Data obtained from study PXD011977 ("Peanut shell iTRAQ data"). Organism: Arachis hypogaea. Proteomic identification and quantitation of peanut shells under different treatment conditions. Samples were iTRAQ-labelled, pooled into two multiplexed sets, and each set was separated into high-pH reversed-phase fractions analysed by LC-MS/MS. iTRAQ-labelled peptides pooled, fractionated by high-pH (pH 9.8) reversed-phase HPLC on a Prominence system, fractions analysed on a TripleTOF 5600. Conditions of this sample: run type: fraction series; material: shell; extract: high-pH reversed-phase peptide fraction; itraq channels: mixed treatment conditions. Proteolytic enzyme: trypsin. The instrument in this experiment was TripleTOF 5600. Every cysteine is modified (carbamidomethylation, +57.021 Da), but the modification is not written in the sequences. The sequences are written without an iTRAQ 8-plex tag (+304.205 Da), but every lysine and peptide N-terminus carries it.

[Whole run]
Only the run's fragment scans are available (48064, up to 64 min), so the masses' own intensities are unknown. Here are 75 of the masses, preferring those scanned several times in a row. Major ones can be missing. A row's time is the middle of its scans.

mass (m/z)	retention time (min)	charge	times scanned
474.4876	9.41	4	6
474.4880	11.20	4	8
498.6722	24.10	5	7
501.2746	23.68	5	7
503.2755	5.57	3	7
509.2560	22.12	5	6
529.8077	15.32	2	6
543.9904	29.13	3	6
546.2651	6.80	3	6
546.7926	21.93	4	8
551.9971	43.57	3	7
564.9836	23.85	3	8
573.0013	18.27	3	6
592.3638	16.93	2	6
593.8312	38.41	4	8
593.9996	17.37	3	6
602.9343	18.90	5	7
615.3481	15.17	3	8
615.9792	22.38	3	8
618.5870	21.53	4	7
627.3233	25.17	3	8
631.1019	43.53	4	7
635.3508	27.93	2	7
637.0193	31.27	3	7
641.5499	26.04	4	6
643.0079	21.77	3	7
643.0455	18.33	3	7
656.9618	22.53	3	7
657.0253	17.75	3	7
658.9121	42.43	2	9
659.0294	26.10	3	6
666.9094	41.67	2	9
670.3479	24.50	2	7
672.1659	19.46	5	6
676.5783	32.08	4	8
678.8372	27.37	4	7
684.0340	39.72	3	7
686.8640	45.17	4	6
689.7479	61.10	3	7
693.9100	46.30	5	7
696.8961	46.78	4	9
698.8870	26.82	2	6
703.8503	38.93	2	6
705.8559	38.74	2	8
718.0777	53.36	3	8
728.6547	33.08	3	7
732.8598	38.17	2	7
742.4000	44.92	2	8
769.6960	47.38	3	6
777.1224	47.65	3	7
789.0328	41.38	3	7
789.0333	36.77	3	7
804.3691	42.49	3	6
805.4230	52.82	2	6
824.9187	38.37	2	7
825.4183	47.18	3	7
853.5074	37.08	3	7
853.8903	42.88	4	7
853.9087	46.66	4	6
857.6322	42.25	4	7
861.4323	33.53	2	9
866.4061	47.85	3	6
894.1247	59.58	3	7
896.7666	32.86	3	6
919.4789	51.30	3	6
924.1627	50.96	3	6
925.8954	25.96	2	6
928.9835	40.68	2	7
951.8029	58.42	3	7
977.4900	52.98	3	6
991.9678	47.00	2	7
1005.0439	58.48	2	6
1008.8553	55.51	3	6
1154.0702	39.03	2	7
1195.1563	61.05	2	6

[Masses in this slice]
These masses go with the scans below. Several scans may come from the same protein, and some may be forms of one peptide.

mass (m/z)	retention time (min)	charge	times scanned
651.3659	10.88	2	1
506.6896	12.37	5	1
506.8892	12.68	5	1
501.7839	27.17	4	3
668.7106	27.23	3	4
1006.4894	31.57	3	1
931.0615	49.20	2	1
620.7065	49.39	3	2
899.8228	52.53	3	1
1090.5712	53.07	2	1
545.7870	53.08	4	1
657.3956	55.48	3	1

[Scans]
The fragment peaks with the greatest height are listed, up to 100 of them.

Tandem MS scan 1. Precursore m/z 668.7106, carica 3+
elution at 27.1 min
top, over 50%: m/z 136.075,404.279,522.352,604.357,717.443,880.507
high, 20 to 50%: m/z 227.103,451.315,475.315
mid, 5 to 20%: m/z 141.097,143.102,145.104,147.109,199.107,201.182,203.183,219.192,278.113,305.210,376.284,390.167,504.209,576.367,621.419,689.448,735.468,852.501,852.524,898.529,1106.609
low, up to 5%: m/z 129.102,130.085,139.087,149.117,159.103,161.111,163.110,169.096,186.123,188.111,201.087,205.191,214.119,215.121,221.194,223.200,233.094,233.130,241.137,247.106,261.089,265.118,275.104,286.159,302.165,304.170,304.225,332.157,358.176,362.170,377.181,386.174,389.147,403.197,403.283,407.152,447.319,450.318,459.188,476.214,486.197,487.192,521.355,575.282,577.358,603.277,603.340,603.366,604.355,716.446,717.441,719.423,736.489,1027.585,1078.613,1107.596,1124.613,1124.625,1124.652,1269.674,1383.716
Peak labels:
* 451.315 = y1 +K
* 522.352 = y2 +A
* 621.419 = y3 +V
* 735.468 = y4 +N
* 898.529 = y5 +Y
* 1027.585 = y6 +E
* 1124.625 = y7 +P
* 404.279 = b1 +V
* 475.315 = b2 +A
* 604.357 = b3 +E
* 717.443 = b4 +L
* 880.507 = b5 +Y
* 1106.609 = b7 +PE
* 1269.674 = b8 +Y
* 1383.716 = b9 +N
* 1107.596 = y7-NH3
* 376.284 = a1
* 447.319 = a2
* 576.367 = a3
* 689.448 = a4
* 1078.613 = a7
* 186.123 = internal NV-CO
* 199.107 = internal PE-CO
* 201.087 = internal AE
* 214.119 = internal NV
* 227.103 = internal PE
* 278.113 = internal YN
* 377.181 = internal YNV
* 389.147 = internal EYN-H2O
* 390.167 = internal YPE
* 407.152 = internal EYN
* 504.209 = internal PEYN
* 603.277 = internal PEYNV
* 136.075 = immonium Y
* 305.210 = tag ion
Peptide: VAELYPEYNVAK
Match probability: 0.99
Protein: NAD-dependent epimerase/dehydratase domain-containing protein (Ahy_B01g051712, A0A445AMQ8)

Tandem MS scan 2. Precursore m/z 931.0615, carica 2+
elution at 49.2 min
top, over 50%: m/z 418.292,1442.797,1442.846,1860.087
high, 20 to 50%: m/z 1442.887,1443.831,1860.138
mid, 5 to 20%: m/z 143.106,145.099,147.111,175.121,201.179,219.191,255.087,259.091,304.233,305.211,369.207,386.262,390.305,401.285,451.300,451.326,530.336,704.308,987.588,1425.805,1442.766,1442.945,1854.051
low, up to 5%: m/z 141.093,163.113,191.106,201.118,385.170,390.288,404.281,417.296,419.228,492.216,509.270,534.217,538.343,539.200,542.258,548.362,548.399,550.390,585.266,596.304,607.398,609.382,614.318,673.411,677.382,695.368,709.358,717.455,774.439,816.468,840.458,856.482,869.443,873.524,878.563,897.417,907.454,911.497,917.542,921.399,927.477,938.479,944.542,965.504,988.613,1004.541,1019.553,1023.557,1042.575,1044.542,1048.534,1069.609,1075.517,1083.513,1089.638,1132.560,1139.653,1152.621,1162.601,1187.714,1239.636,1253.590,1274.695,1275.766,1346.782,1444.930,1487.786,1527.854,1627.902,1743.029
Peak labels: -
Peptide: not identified

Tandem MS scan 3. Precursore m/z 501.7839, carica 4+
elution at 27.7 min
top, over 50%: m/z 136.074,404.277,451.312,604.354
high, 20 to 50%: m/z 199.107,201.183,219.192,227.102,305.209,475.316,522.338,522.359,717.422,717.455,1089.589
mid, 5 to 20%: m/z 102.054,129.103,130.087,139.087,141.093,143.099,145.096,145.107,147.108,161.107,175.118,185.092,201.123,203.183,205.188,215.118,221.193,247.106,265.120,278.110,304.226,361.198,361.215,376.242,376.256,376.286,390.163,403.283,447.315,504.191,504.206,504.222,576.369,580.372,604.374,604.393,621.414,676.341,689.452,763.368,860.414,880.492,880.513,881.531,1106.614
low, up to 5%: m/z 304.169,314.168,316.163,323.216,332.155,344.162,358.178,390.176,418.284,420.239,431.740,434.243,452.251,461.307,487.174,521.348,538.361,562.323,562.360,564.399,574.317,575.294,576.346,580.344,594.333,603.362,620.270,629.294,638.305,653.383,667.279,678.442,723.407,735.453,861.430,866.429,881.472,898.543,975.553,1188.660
Same neutral mass as scan 1, in a different charge state. The peaks in common include that scan's b4, b5, b7, y1, y2, y3, y4 and y5.
Peak labels:
* 451.312 = y1 +K
* 522.359 = y2 +A
* 621.414 = y3 +V
* 735.453 = y4 +N
* 898.543 = y5 +Y
* 404.277 = b1 +V
* 475.316 = b2 +A
* 604.354 = b3 +E
* 717.455 = b4 +L
* 880.513 = b5 +Y
* 1106.614 = b7 +PE
* 604.393 = y3-NH3
* 376.286 = a1
* 447.315 = a2
* 576.369 = a3
* 199.107 = internal PE-CO
* 227.102 = internal PE
* 278.110 = internal YN
* 314.168 = internal AEL
* 390.163 = internal YPE
* 504.206 = internal PEYN
* 102.054 = immonium E
* 136.074 = immonium Y
* 305.209 = tag ion
Peptide: VAELYPEYNVAK
Match probability: 0.99
Protein: NAD-dependent epimerase/dehydratase domain-containing protein (Ahy_B01g051712, A0A445AMQ8)

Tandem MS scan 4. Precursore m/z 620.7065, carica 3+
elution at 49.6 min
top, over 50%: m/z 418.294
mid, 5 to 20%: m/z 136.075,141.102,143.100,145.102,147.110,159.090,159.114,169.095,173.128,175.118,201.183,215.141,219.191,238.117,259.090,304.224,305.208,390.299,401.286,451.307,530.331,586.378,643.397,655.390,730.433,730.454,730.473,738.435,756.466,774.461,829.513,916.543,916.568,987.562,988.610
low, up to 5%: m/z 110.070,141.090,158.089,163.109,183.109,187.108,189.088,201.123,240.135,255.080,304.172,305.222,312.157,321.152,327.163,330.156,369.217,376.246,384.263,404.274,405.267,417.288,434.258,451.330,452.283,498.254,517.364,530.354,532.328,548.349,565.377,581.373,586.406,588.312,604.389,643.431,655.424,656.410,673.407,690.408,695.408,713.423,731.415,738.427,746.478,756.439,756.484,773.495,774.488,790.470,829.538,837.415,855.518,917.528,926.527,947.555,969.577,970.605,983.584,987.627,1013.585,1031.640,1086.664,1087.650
Peak labels:
* 175.118 = y1 +R
* 401.286 = y3 +LL
* 530.331 = y4 +E
* 730.454 = y6 +SI
* 829.513 = y7 +V
* 916.543 = y8 +S
* 1086.664 = y10 +VA
* 418.294 = b1 +I
* 586.378 = b3 +PA
* 673.407 = b4 +S
* 774.461 = b5 +T
* 158.089 = y1-NH3
* 384.263 = y3-NH3
* 713.423 = y6-NH3
* 969.577 = y9-H2O
* 756.466 = b5-H2O
* 855.518 = b6-H2O
* 1013.585 = b8-H2O
* 390.299 = a1
Peptide: IPASTVASVSIELLR
Match probability: 0.99
Protein: Ketose-bisphosphate aldolase class-II family protein (DS421_19g645800, A0A6B9V6H0)

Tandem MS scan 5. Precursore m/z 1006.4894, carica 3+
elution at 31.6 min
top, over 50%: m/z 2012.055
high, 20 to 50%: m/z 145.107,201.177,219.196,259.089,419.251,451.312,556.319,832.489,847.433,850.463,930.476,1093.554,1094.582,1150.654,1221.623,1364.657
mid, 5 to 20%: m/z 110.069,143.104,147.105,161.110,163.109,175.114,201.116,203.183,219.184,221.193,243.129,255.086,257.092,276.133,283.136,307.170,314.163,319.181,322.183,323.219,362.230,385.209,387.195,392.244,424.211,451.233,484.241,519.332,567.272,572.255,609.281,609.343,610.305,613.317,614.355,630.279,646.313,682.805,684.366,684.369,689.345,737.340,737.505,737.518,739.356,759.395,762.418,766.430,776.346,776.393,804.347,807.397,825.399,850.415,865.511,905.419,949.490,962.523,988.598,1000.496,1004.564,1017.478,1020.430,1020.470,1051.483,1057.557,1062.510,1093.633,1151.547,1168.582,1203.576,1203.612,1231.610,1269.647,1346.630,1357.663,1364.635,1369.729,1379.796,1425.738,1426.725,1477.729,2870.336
Peak labels:
* 322.183 = y2 +FR
* 451.233 = y3 +E
* 1093.554 = y10
* 1221.623 = y11 +Q
* 1425.738 = y13 +GF
* 362.230 = b1 +G
* 419.251 = b2 +G
* 556.319 = b3 +H
* 307.170 = b4^2+ +G
* 684.369 = b5 +A
* 847.433 = b6 +Y
* 1364.635 = b11
* 1477.729 = b12 +L
* 739.356 = b12^2+
* 825.399 = b14^2+ +N[Deamidated]G
* 1203.612 = y11-H2O
* 930.476 = b7-H2O
* 567.272 = b9-NH3^2+
* 1231.610 = b10-H2O
* 1346.630 = b11-H2O
* 1000.496 = parent-H2O^3+
* 110.069 = immonium H
Peptide: GGHGAYTN[Deamidated]SVDLN[Deamidated]GFQSGVIQASEFR
Match probability: 0.65
Next best: GGHGAYTN[Deamidated]SVDLNGFQSGVIQASEFR with an M+1 precursor 0.15
The extra dalton could be deamidation or an isotope peak.
Protein: SSD domain-containing protein (Ahy_B07g088955, A0A444YG35)

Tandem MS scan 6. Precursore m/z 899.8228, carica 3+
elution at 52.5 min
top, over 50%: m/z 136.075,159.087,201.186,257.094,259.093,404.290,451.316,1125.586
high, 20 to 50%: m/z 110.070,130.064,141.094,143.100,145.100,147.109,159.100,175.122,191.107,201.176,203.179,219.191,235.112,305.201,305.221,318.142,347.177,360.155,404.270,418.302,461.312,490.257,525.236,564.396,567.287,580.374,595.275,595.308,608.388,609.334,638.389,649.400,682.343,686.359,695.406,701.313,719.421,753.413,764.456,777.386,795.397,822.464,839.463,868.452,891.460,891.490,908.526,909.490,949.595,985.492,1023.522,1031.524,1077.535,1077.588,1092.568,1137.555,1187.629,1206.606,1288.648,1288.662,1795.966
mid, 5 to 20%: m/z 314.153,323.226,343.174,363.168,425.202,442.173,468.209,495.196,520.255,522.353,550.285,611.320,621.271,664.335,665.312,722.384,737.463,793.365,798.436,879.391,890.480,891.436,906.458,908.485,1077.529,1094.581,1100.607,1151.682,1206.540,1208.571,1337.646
Peak labels:
* 451.316 = y1 +K
* 564.396 = y2 +I
* 949.595 = y6
* 664.335 = b3 +NMN
* 891.460 = b5 +LN
* 1077.535 = b6 +W
Peptide: NMNLNWELTAAWTGVQIK
Match probability: 0.75
Protein: AB hydrolase-1 domain-containing protein (Ahy_A06g027364, A0A445CNE8), if the peptide is right

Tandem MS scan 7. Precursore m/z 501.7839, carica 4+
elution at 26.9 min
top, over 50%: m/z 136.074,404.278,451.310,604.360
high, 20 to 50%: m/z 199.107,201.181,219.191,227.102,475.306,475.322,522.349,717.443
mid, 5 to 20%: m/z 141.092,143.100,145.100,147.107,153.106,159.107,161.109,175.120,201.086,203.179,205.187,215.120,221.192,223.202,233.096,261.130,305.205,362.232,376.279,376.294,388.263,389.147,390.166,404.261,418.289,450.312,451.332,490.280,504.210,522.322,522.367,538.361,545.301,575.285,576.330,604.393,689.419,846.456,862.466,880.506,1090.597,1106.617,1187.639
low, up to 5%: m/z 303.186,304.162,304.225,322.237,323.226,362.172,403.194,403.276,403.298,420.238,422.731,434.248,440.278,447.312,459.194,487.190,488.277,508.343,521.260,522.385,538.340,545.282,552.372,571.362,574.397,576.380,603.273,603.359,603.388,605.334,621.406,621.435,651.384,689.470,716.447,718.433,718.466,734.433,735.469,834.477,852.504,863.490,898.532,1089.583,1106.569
The same precursor as scan 3. Recurring here: scan 3's b3, b4, b5, b7, y1, y2, y4 and y5.
Peak labels:
* 451.310 = y1 +K
* 522.349 = y2 +A
* 621.435 = y3 +V
* 735.469 = y4 +N
* 898.532 = y5 +Y
* 404.278 = b1 +V
* 475.322 = b2 +A
* 604.360 = b3 +E
* 717.443 = b4 +L
* 880.506 = b5 +Y
* 1106.617 = b7 +PE
* 604.393 = y3-NH3
* 718.433 = y4-NH3
* 376.279 = a1
* 390.166 = internal YPE
* 504.210 = internal PEYN
* 603.273 = internal PEYNV
* 136.074 = immonium Y
Peptide: VAELYPEYNVAK
Match probability: 0.99
Protein: NAD-dependent epimerase/dehydratase domain-containing protein (Ahy_B01g051712, A0A445AMQ8)

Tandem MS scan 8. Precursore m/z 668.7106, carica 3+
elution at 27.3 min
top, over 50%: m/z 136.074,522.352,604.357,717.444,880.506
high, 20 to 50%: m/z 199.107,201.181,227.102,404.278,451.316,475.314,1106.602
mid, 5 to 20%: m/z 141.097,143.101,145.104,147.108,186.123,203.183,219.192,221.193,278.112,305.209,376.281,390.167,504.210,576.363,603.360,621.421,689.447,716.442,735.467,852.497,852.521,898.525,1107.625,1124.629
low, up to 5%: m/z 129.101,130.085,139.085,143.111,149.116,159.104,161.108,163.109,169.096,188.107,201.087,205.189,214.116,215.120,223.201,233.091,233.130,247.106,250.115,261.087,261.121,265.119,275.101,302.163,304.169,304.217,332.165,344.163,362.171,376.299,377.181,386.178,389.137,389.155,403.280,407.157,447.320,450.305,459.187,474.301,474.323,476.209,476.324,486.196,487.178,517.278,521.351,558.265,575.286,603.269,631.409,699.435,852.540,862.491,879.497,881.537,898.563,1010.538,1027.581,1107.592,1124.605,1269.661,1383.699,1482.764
Same precursor as scan 1 and at about the same time. The peaks in common include that scan's b9, y1, y2, y3, y4, y5, y6 and y7.
Peak labels:
* 451.316 = y1 +K
* 522.352 = y2 +A
* 621.421 = y3 +V
* 735.467 = y4 +N
* 898.525 = y5 +Y
* 1027.581 = y6 +E
* 1124.629 = y7 +P
* 404.278 = b1 +V
* 475.314 = b2 +A
* 604.357 = b3 +E
* 717.444 = b4 +L
* 880.506 = b5 +Y
* 1106.602 = b7 +PE
* 1269.661 = b8 +Y
* 1383.699 = b9 +N
* 1482.764 = b10 +V
* 1010.538 = y6-NH3
* 1107.592 = y7-NH3
* 699.435 = b4-H2O
* 862.491 = b5-H2O
* 376.281 = a1
* 447.320 = a2
* 576.363 = a3
* 689.447 = a4
* 186.123 = internal NV-CO
* 199.107 = internal PE-CO
* 201.087 = internal AE
* 214.116 = internal NV
* 227.102 = internal PE
* 233.130 = internal YP-CO
* 250.115 = internal YN-CO
* 261.121 = internal YP
* 278.112 = internal YN
* 377.181 = internal YNV
* 390.167 = internal YPE
* 407.157 = internal EYN
* 504.210 = internal PEYN
* 136.074 = immonium Y
* 305.209 = tag ion
Peptide: VAELYPEYNVAK
Match probability: 0.99
Protein: NAD-dependent epimerase/dehydratase domain-containing protein (Ahy_B01g051712, A0A445AMQ8)

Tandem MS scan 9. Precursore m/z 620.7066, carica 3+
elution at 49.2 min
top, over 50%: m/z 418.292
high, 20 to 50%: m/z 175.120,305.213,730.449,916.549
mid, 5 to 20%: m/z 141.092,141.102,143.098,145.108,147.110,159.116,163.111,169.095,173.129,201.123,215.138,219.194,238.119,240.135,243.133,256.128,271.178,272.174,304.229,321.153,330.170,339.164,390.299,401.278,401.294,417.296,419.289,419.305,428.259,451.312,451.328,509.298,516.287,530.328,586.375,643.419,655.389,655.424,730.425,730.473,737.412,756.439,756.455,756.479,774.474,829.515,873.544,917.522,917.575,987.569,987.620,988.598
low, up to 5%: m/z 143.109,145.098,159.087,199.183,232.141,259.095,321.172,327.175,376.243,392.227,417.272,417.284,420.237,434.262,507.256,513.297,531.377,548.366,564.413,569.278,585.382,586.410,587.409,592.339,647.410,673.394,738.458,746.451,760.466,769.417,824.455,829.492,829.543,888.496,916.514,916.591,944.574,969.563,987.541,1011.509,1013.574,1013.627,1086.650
The same precursor as scan 4 and at about the same time. Shared peaks include that scan's b5, y1, y3, y4, y6, y7, y8 and y10.
Peak labels:
* 175.120 = y1 +R
* 401.294 = y3 +LL
* 530.328 = y4 +E
* 643.419 = y5 +I
* 730.449 = y6 +S
* 829.515 = y7 +V
* 916.549 = y8 +S
* 987.569 = y9 +A
* 1086.650 = y10 +V
* 673.394 = y13^2+ +AST
* 418.292 = b1 +I
* 586.375 = b3 +PA
* 774.474 = b5 +ST
* 873.544 = b6 +V
* 944.574 = b7 +A
* 271.178 = y2-NH3
* 513.297 = y4-NH3
* 969.563 = y9-H2O
* 756.455 = b5-H2O
* 1013.574 = b8-H2O
* 390.299 = a1
* 238.119 = internal PAS-H2O
* 256.128 = internal PAS
* 305.213 = tag ion
Peptide: IPASTVASVSIELLR
Match probability: 0.99
Protein: Ketose-bisphosphate aldolase class-II family protein (DS421_19g645800, A0A6B9V6H0)

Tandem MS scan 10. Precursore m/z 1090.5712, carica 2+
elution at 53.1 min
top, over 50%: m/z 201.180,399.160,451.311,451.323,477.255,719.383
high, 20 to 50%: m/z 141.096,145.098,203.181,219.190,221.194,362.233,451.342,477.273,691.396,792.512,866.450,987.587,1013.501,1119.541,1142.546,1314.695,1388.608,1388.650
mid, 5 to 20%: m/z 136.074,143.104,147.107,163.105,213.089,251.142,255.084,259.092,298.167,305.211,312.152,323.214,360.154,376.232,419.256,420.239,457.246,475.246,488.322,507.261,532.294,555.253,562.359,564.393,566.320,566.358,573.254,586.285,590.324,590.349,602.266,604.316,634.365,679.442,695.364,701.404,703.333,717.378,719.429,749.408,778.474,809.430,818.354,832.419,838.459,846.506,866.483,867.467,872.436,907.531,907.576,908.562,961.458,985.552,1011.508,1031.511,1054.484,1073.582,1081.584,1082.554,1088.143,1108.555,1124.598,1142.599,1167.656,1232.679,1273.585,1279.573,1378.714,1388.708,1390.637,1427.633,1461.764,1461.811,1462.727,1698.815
Peak labels:
* 451.323 = y1 +K
* 679.442 = y3 +LD
* 792.512 = y4 +L
* 907.531 = y5 +D
* 1314.695 = y8 +FEM
* 1461.764 = y9 +F
* 362.233 = b1 +G
* 477.255 = b2 +N[Deamidated]
* 590.349 = b3 +L
* 719.383 = b4 +E
* 866.450 = b5 +F
* 1142.546 = b7 +FE
* 1273.585 = b8 +M
* 1388.650 = b9 +D
* 562.359 = a3
* 691.396 = a4
* 838.459 = a5
* 1081.584 = parent-H2O^2+
* 305.211 = tag ion
Peptide: GN[Deamidated]LEFFEMDLLDK
Match probability: 0.99
Protein: NAD-dependent epimerase/dehydratase domain-containing protein (Ahy_B01g051712, A0A445AMQ8)

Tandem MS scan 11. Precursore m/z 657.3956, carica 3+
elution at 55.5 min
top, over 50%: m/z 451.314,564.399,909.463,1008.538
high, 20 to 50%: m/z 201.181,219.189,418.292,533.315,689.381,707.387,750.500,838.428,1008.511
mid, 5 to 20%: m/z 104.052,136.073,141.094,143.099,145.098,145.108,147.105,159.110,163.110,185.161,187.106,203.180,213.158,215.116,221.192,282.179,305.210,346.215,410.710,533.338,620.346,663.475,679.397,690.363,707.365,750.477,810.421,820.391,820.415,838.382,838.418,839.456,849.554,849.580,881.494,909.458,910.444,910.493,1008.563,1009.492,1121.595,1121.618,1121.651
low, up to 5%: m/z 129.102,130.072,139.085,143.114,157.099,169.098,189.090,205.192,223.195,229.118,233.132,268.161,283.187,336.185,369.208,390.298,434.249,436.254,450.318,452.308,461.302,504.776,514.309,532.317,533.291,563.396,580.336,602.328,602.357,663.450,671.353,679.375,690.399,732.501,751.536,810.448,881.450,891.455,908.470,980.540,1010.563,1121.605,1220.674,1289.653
Peak labels:
* 451.314 = y1 +K
* 564.399 = y2 +L
* 663.475 = y3 +V
* 750.500 = y4 +S
* 849.580 = y5 +V
* 418.292 = b1 +I
* 533.315 = b2 +N[Deamidated]
* 620.346 = b3 +S
* 707.387 = b4 +S
* 838.428 = b5 +M
* 909.463 = b6 +A
* 1008.538 = b7 +V
* 1121.618 = b8 +L
* 1220.674 = b9 +V
* 732.501 = y4-H2O
* 602.357 = b3-H2O
* 689.381 = b4-H2O
* 690.363 = b4-NH3
* 820.415 = b5-H2O
* 891.455 = b6-H2O
* 390.298 = a1
* 980.540 = a7
* 169.098 = internal VS-H2O
* 187.106 = internal VS
* 213.158 = internal VL
* 104.052 = immonium M
* 305.210 = tag ion
Peptide: IN[Deamidated]SSMAVLVSVLK
Match probability: 0.99
Protein: NAD-dependent epimerase/dehydratase domain-containing protein (Ahy_B01g051712, A0A445AMQ8)

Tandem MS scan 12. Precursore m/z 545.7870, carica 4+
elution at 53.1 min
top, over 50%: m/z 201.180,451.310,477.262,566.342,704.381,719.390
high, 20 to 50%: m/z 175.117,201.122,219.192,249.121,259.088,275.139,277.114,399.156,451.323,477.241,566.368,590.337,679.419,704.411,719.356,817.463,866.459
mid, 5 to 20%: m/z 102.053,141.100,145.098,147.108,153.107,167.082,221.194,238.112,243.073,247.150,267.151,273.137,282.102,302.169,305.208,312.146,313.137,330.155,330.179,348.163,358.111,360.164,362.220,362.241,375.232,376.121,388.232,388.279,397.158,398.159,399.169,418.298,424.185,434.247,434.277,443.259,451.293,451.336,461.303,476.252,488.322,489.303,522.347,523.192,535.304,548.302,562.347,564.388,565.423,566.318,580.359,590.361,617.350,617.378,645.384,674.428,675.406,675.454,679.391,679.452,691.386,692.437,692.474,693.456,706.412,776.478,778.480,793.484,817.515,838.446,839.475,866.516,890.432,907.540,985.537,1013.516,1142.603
The same neutral mass as scan 10, at another charge and at about the same time. Recurring here: that scan's b1, b2, b3, b4, b5, y1 and y5.
Peak labels:
* 451.323 = y1 +K
* 566.342 = y2 +D
* 679.419 = y3 +L
* 907.540 = y5 +DL
* 362.241 = b1 +G
* 477.262 = b2 +N[Deamidated]
* 590.337 = b3 +L
* 719.390 = b4 +E
* 866.459 = b5 +F
* 1013.516 = b6 +F
* 562.347 = a3
* 985.537 = a6
* 376.121 = internal EMD
* 424.185 = internal EFF
Peptide: GN[Deamidated]LEFFEMDLLDK
Match probability: 0.99
Protein: NAD-dependent epimerase/dehydratase domain-containing protein (Ahy_B01g051712, A0A445AMQ8)

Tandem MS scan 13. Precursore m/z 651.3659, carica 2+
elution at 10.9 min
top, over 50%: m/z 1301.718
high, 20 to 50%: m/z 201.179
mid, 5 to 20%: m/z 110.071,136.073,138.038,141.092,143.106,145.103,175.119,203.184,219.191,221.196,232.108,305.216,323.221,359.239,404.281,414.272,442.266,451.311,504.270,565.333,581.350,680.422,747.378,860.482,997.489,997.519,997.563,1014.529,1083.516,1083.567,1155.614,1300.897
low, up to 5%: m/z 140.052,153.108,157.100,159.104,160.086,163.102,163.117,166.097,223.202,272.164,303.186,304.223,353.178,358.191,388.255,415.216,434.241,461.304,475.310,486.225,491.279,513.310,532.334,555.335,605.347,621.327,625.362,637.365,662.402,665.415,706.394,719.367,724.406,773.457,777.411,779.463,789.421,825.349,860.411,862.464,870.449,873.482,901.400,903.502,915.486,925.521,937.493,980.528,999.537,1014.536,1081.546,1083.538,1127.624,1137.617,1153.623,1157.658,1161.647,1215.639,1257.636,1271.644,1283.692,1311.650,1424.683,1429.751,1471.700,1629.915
Peak labels:
* 175.119 = y1 +R
* 359.239 = y3 +AI
* 747.378 = y6 +CVE
* 860.482 = y7 +L
* 442.266 = b1 +H
* 1014.536 = b6
* 1127.624 = b7 +I
* 414.272 = a1
* 110.071 = immonium H
Peptide: HLCVEAIR
Match probability: 0.45
Protein: NAD-dependent epimerase/dehydratase domain-containing protein (Ahy_B01g051712, A0A445AMQ8), if the peptide is right

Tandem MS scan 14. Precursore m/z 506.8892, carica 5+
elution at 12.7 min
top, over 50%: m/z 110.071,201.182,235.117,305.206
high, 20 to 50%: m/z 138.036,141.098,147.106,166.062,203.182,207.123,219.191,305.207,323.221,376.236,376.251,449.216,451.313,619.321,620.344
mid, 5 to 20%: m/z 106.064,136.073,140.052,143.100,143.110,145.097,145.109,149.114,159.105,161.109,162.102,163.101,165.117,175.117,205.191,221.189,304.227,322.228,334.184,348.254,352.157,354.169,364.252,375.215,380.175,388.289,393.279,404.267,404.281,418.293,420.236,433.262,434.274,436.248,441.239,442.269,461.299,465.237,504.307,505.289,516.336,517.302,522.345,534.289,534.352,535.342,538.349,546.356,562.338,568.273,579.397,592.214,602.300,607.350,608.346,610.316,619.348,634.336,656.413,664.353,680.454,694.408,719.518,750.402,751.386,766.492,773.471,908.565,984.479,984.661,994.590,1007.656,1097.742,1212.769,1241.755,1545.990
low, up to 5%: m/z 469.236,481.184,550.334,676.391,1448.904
Peak labels:
* 451.313 = y1 +K
* 984.661 = y3 +TK
* 1097.742 = y4 +L
* 1212.769 = y5 +D
* 656.413 = y6^2+ +V
* 1448.904 = y7 +H
* 773.471 = y8^2+ +P
* 376.251 = b1 +A
* 504.307 = b2 +Q
* 619.348 = b3 +D
* 984.479 = b6 +MPH
* 602.300 = b3-NH3
* 348.254 = a1
* 110.071 = immonium H
Peptide: AQDMPHPHVDLTKK with an M+1 precursor
Match probability: 0.95
Protein: Cupin type-1 domain-containing protein (Ahy_B03g062349, A0A444ZU18)

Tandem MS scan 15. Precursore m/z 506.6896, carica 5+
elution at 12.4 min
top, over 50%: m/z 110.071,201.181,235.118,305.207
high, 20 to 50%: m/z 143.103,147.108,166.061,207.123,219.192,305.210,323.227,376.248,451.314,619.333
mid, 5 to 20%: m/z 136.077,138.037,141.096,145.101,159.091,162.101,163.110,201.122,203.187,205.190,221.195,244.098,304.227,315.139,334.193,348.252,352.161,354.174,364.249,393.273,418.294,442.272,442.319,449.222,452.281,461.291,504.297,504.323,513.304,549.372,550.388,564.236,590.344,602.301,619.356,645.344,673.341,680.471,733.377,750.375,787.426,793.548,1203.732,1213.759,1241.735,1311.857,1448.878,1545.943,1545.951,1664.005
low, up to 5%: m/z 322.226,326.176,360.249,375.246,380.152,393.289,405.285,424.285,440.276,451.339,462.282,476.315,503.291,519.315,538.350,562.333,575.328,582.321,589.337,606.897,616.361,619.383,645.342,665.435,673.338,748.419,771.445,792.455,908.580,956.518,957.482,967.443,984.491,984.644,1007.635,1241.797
Peak labels:
* 451.314 = y1 +K
* 442.319 = y2^2+ +K
* 549.372 = y4^2+ +LT
* 606.897 = y5^2+ +D
* 1311.857 = y6 +V
* 1448.878 = y7 +H
* 1545.951 = y8 +P
* 376.248 = b1 +A
* 619.333 = b3 +QD
* 750.375 = b4 +M
* 984.491 = b6 +PH
* 602.301 = b3-NH3
* 967.443 = b6-NH3
* 348.252 = a1
* 476.315 = a2
* 503.291 = parent-NH3^5+
* 352.161 = internal HVD
* 110.071 = immonium H
* 305.210 = tag ion
Peptide: AQDMPHPHVDLTKK
Match probability: 0.99
Protein: Cupin type-1 domain-containing protein (Ahy_B03g062349, A0A444ZU18)

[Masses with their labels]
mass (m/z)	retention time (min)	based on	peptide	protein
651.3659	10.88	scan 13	HLCVEAIR (only a guess)	NAD-dependent epimerase/dehydratase domain-containing protein (A0A445AMQ8), if the peptide is right
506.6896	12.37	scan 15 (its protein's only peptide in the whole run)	AQDMPHPHVDLTKK	Cupin type-1 domain-containing protein (A0A444ZU18) (rests on one peptide)
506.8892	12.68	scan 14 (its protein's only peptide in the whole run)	AQDMPHPHVDLTKK with an M+1 precursor	Cupin type-1 domain-containing protein (A0A444ZU18) (rests on one peptide)
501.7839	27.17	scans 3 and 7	VAELYPEYNVAK	NAD-dependent epimerase/dehydratase domain-containing protein (A0A445AMQ8)
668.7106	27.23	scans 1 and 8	VAELYPEYNVAK	NAD-dependent epimerase/dehydratase domain-containing protein (A0A445AMQ8)
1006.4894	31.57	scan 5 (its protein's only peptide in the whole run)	GGHGAYTN[Deamidated]SVDLN[Deamidated]GFQSGVIQASEFR (uncertain)	SSD domain-containing protein (A0A444YG35) (rests on one peptide)
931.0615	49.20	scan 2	not assigned	-
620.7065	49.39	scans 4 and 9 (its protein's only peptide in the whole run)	IPASTVASVSIELLR	Ketose-bisphosphate aldolase class-II family protein (A0A6B9V6H0) (rests on one peptide)
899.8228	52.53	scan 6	NMNLNWELTAAWTGVQIK (uncertain)	AB hydrolase-1 domain-containing protein (A0A445CNE8), if the peptide is right
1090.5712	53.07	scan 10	GN[Deamidated]LEFFEMDLLDK	NAD-dependent epimerase/dehydratase domain-containing protein (A0A445AMQ8)
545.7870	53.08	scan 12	GN[Deamidated]LEFFEMDLLDK	NAD-dependent epimerase/dehydratase domain-containing protein (A0A445AMQ8)
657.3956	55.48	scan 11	IN[Deamidated]SSMAVLVSVLK	NAD-dependent epimerase/dehydratase domain-containing protein (A0A445AMQ8)

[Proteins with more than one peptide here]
- Scans 1, 3, 7, 8, 10, 11 and 12: 3 peptides of NAD-dependent epimerase/dehydratase domain-containing protein (Ahy_B01g051712, A0A445AMQ8). These scans cover residues 53-65, 198-210 and 262-273 of its 319 residues. Scan 13 may belong here too.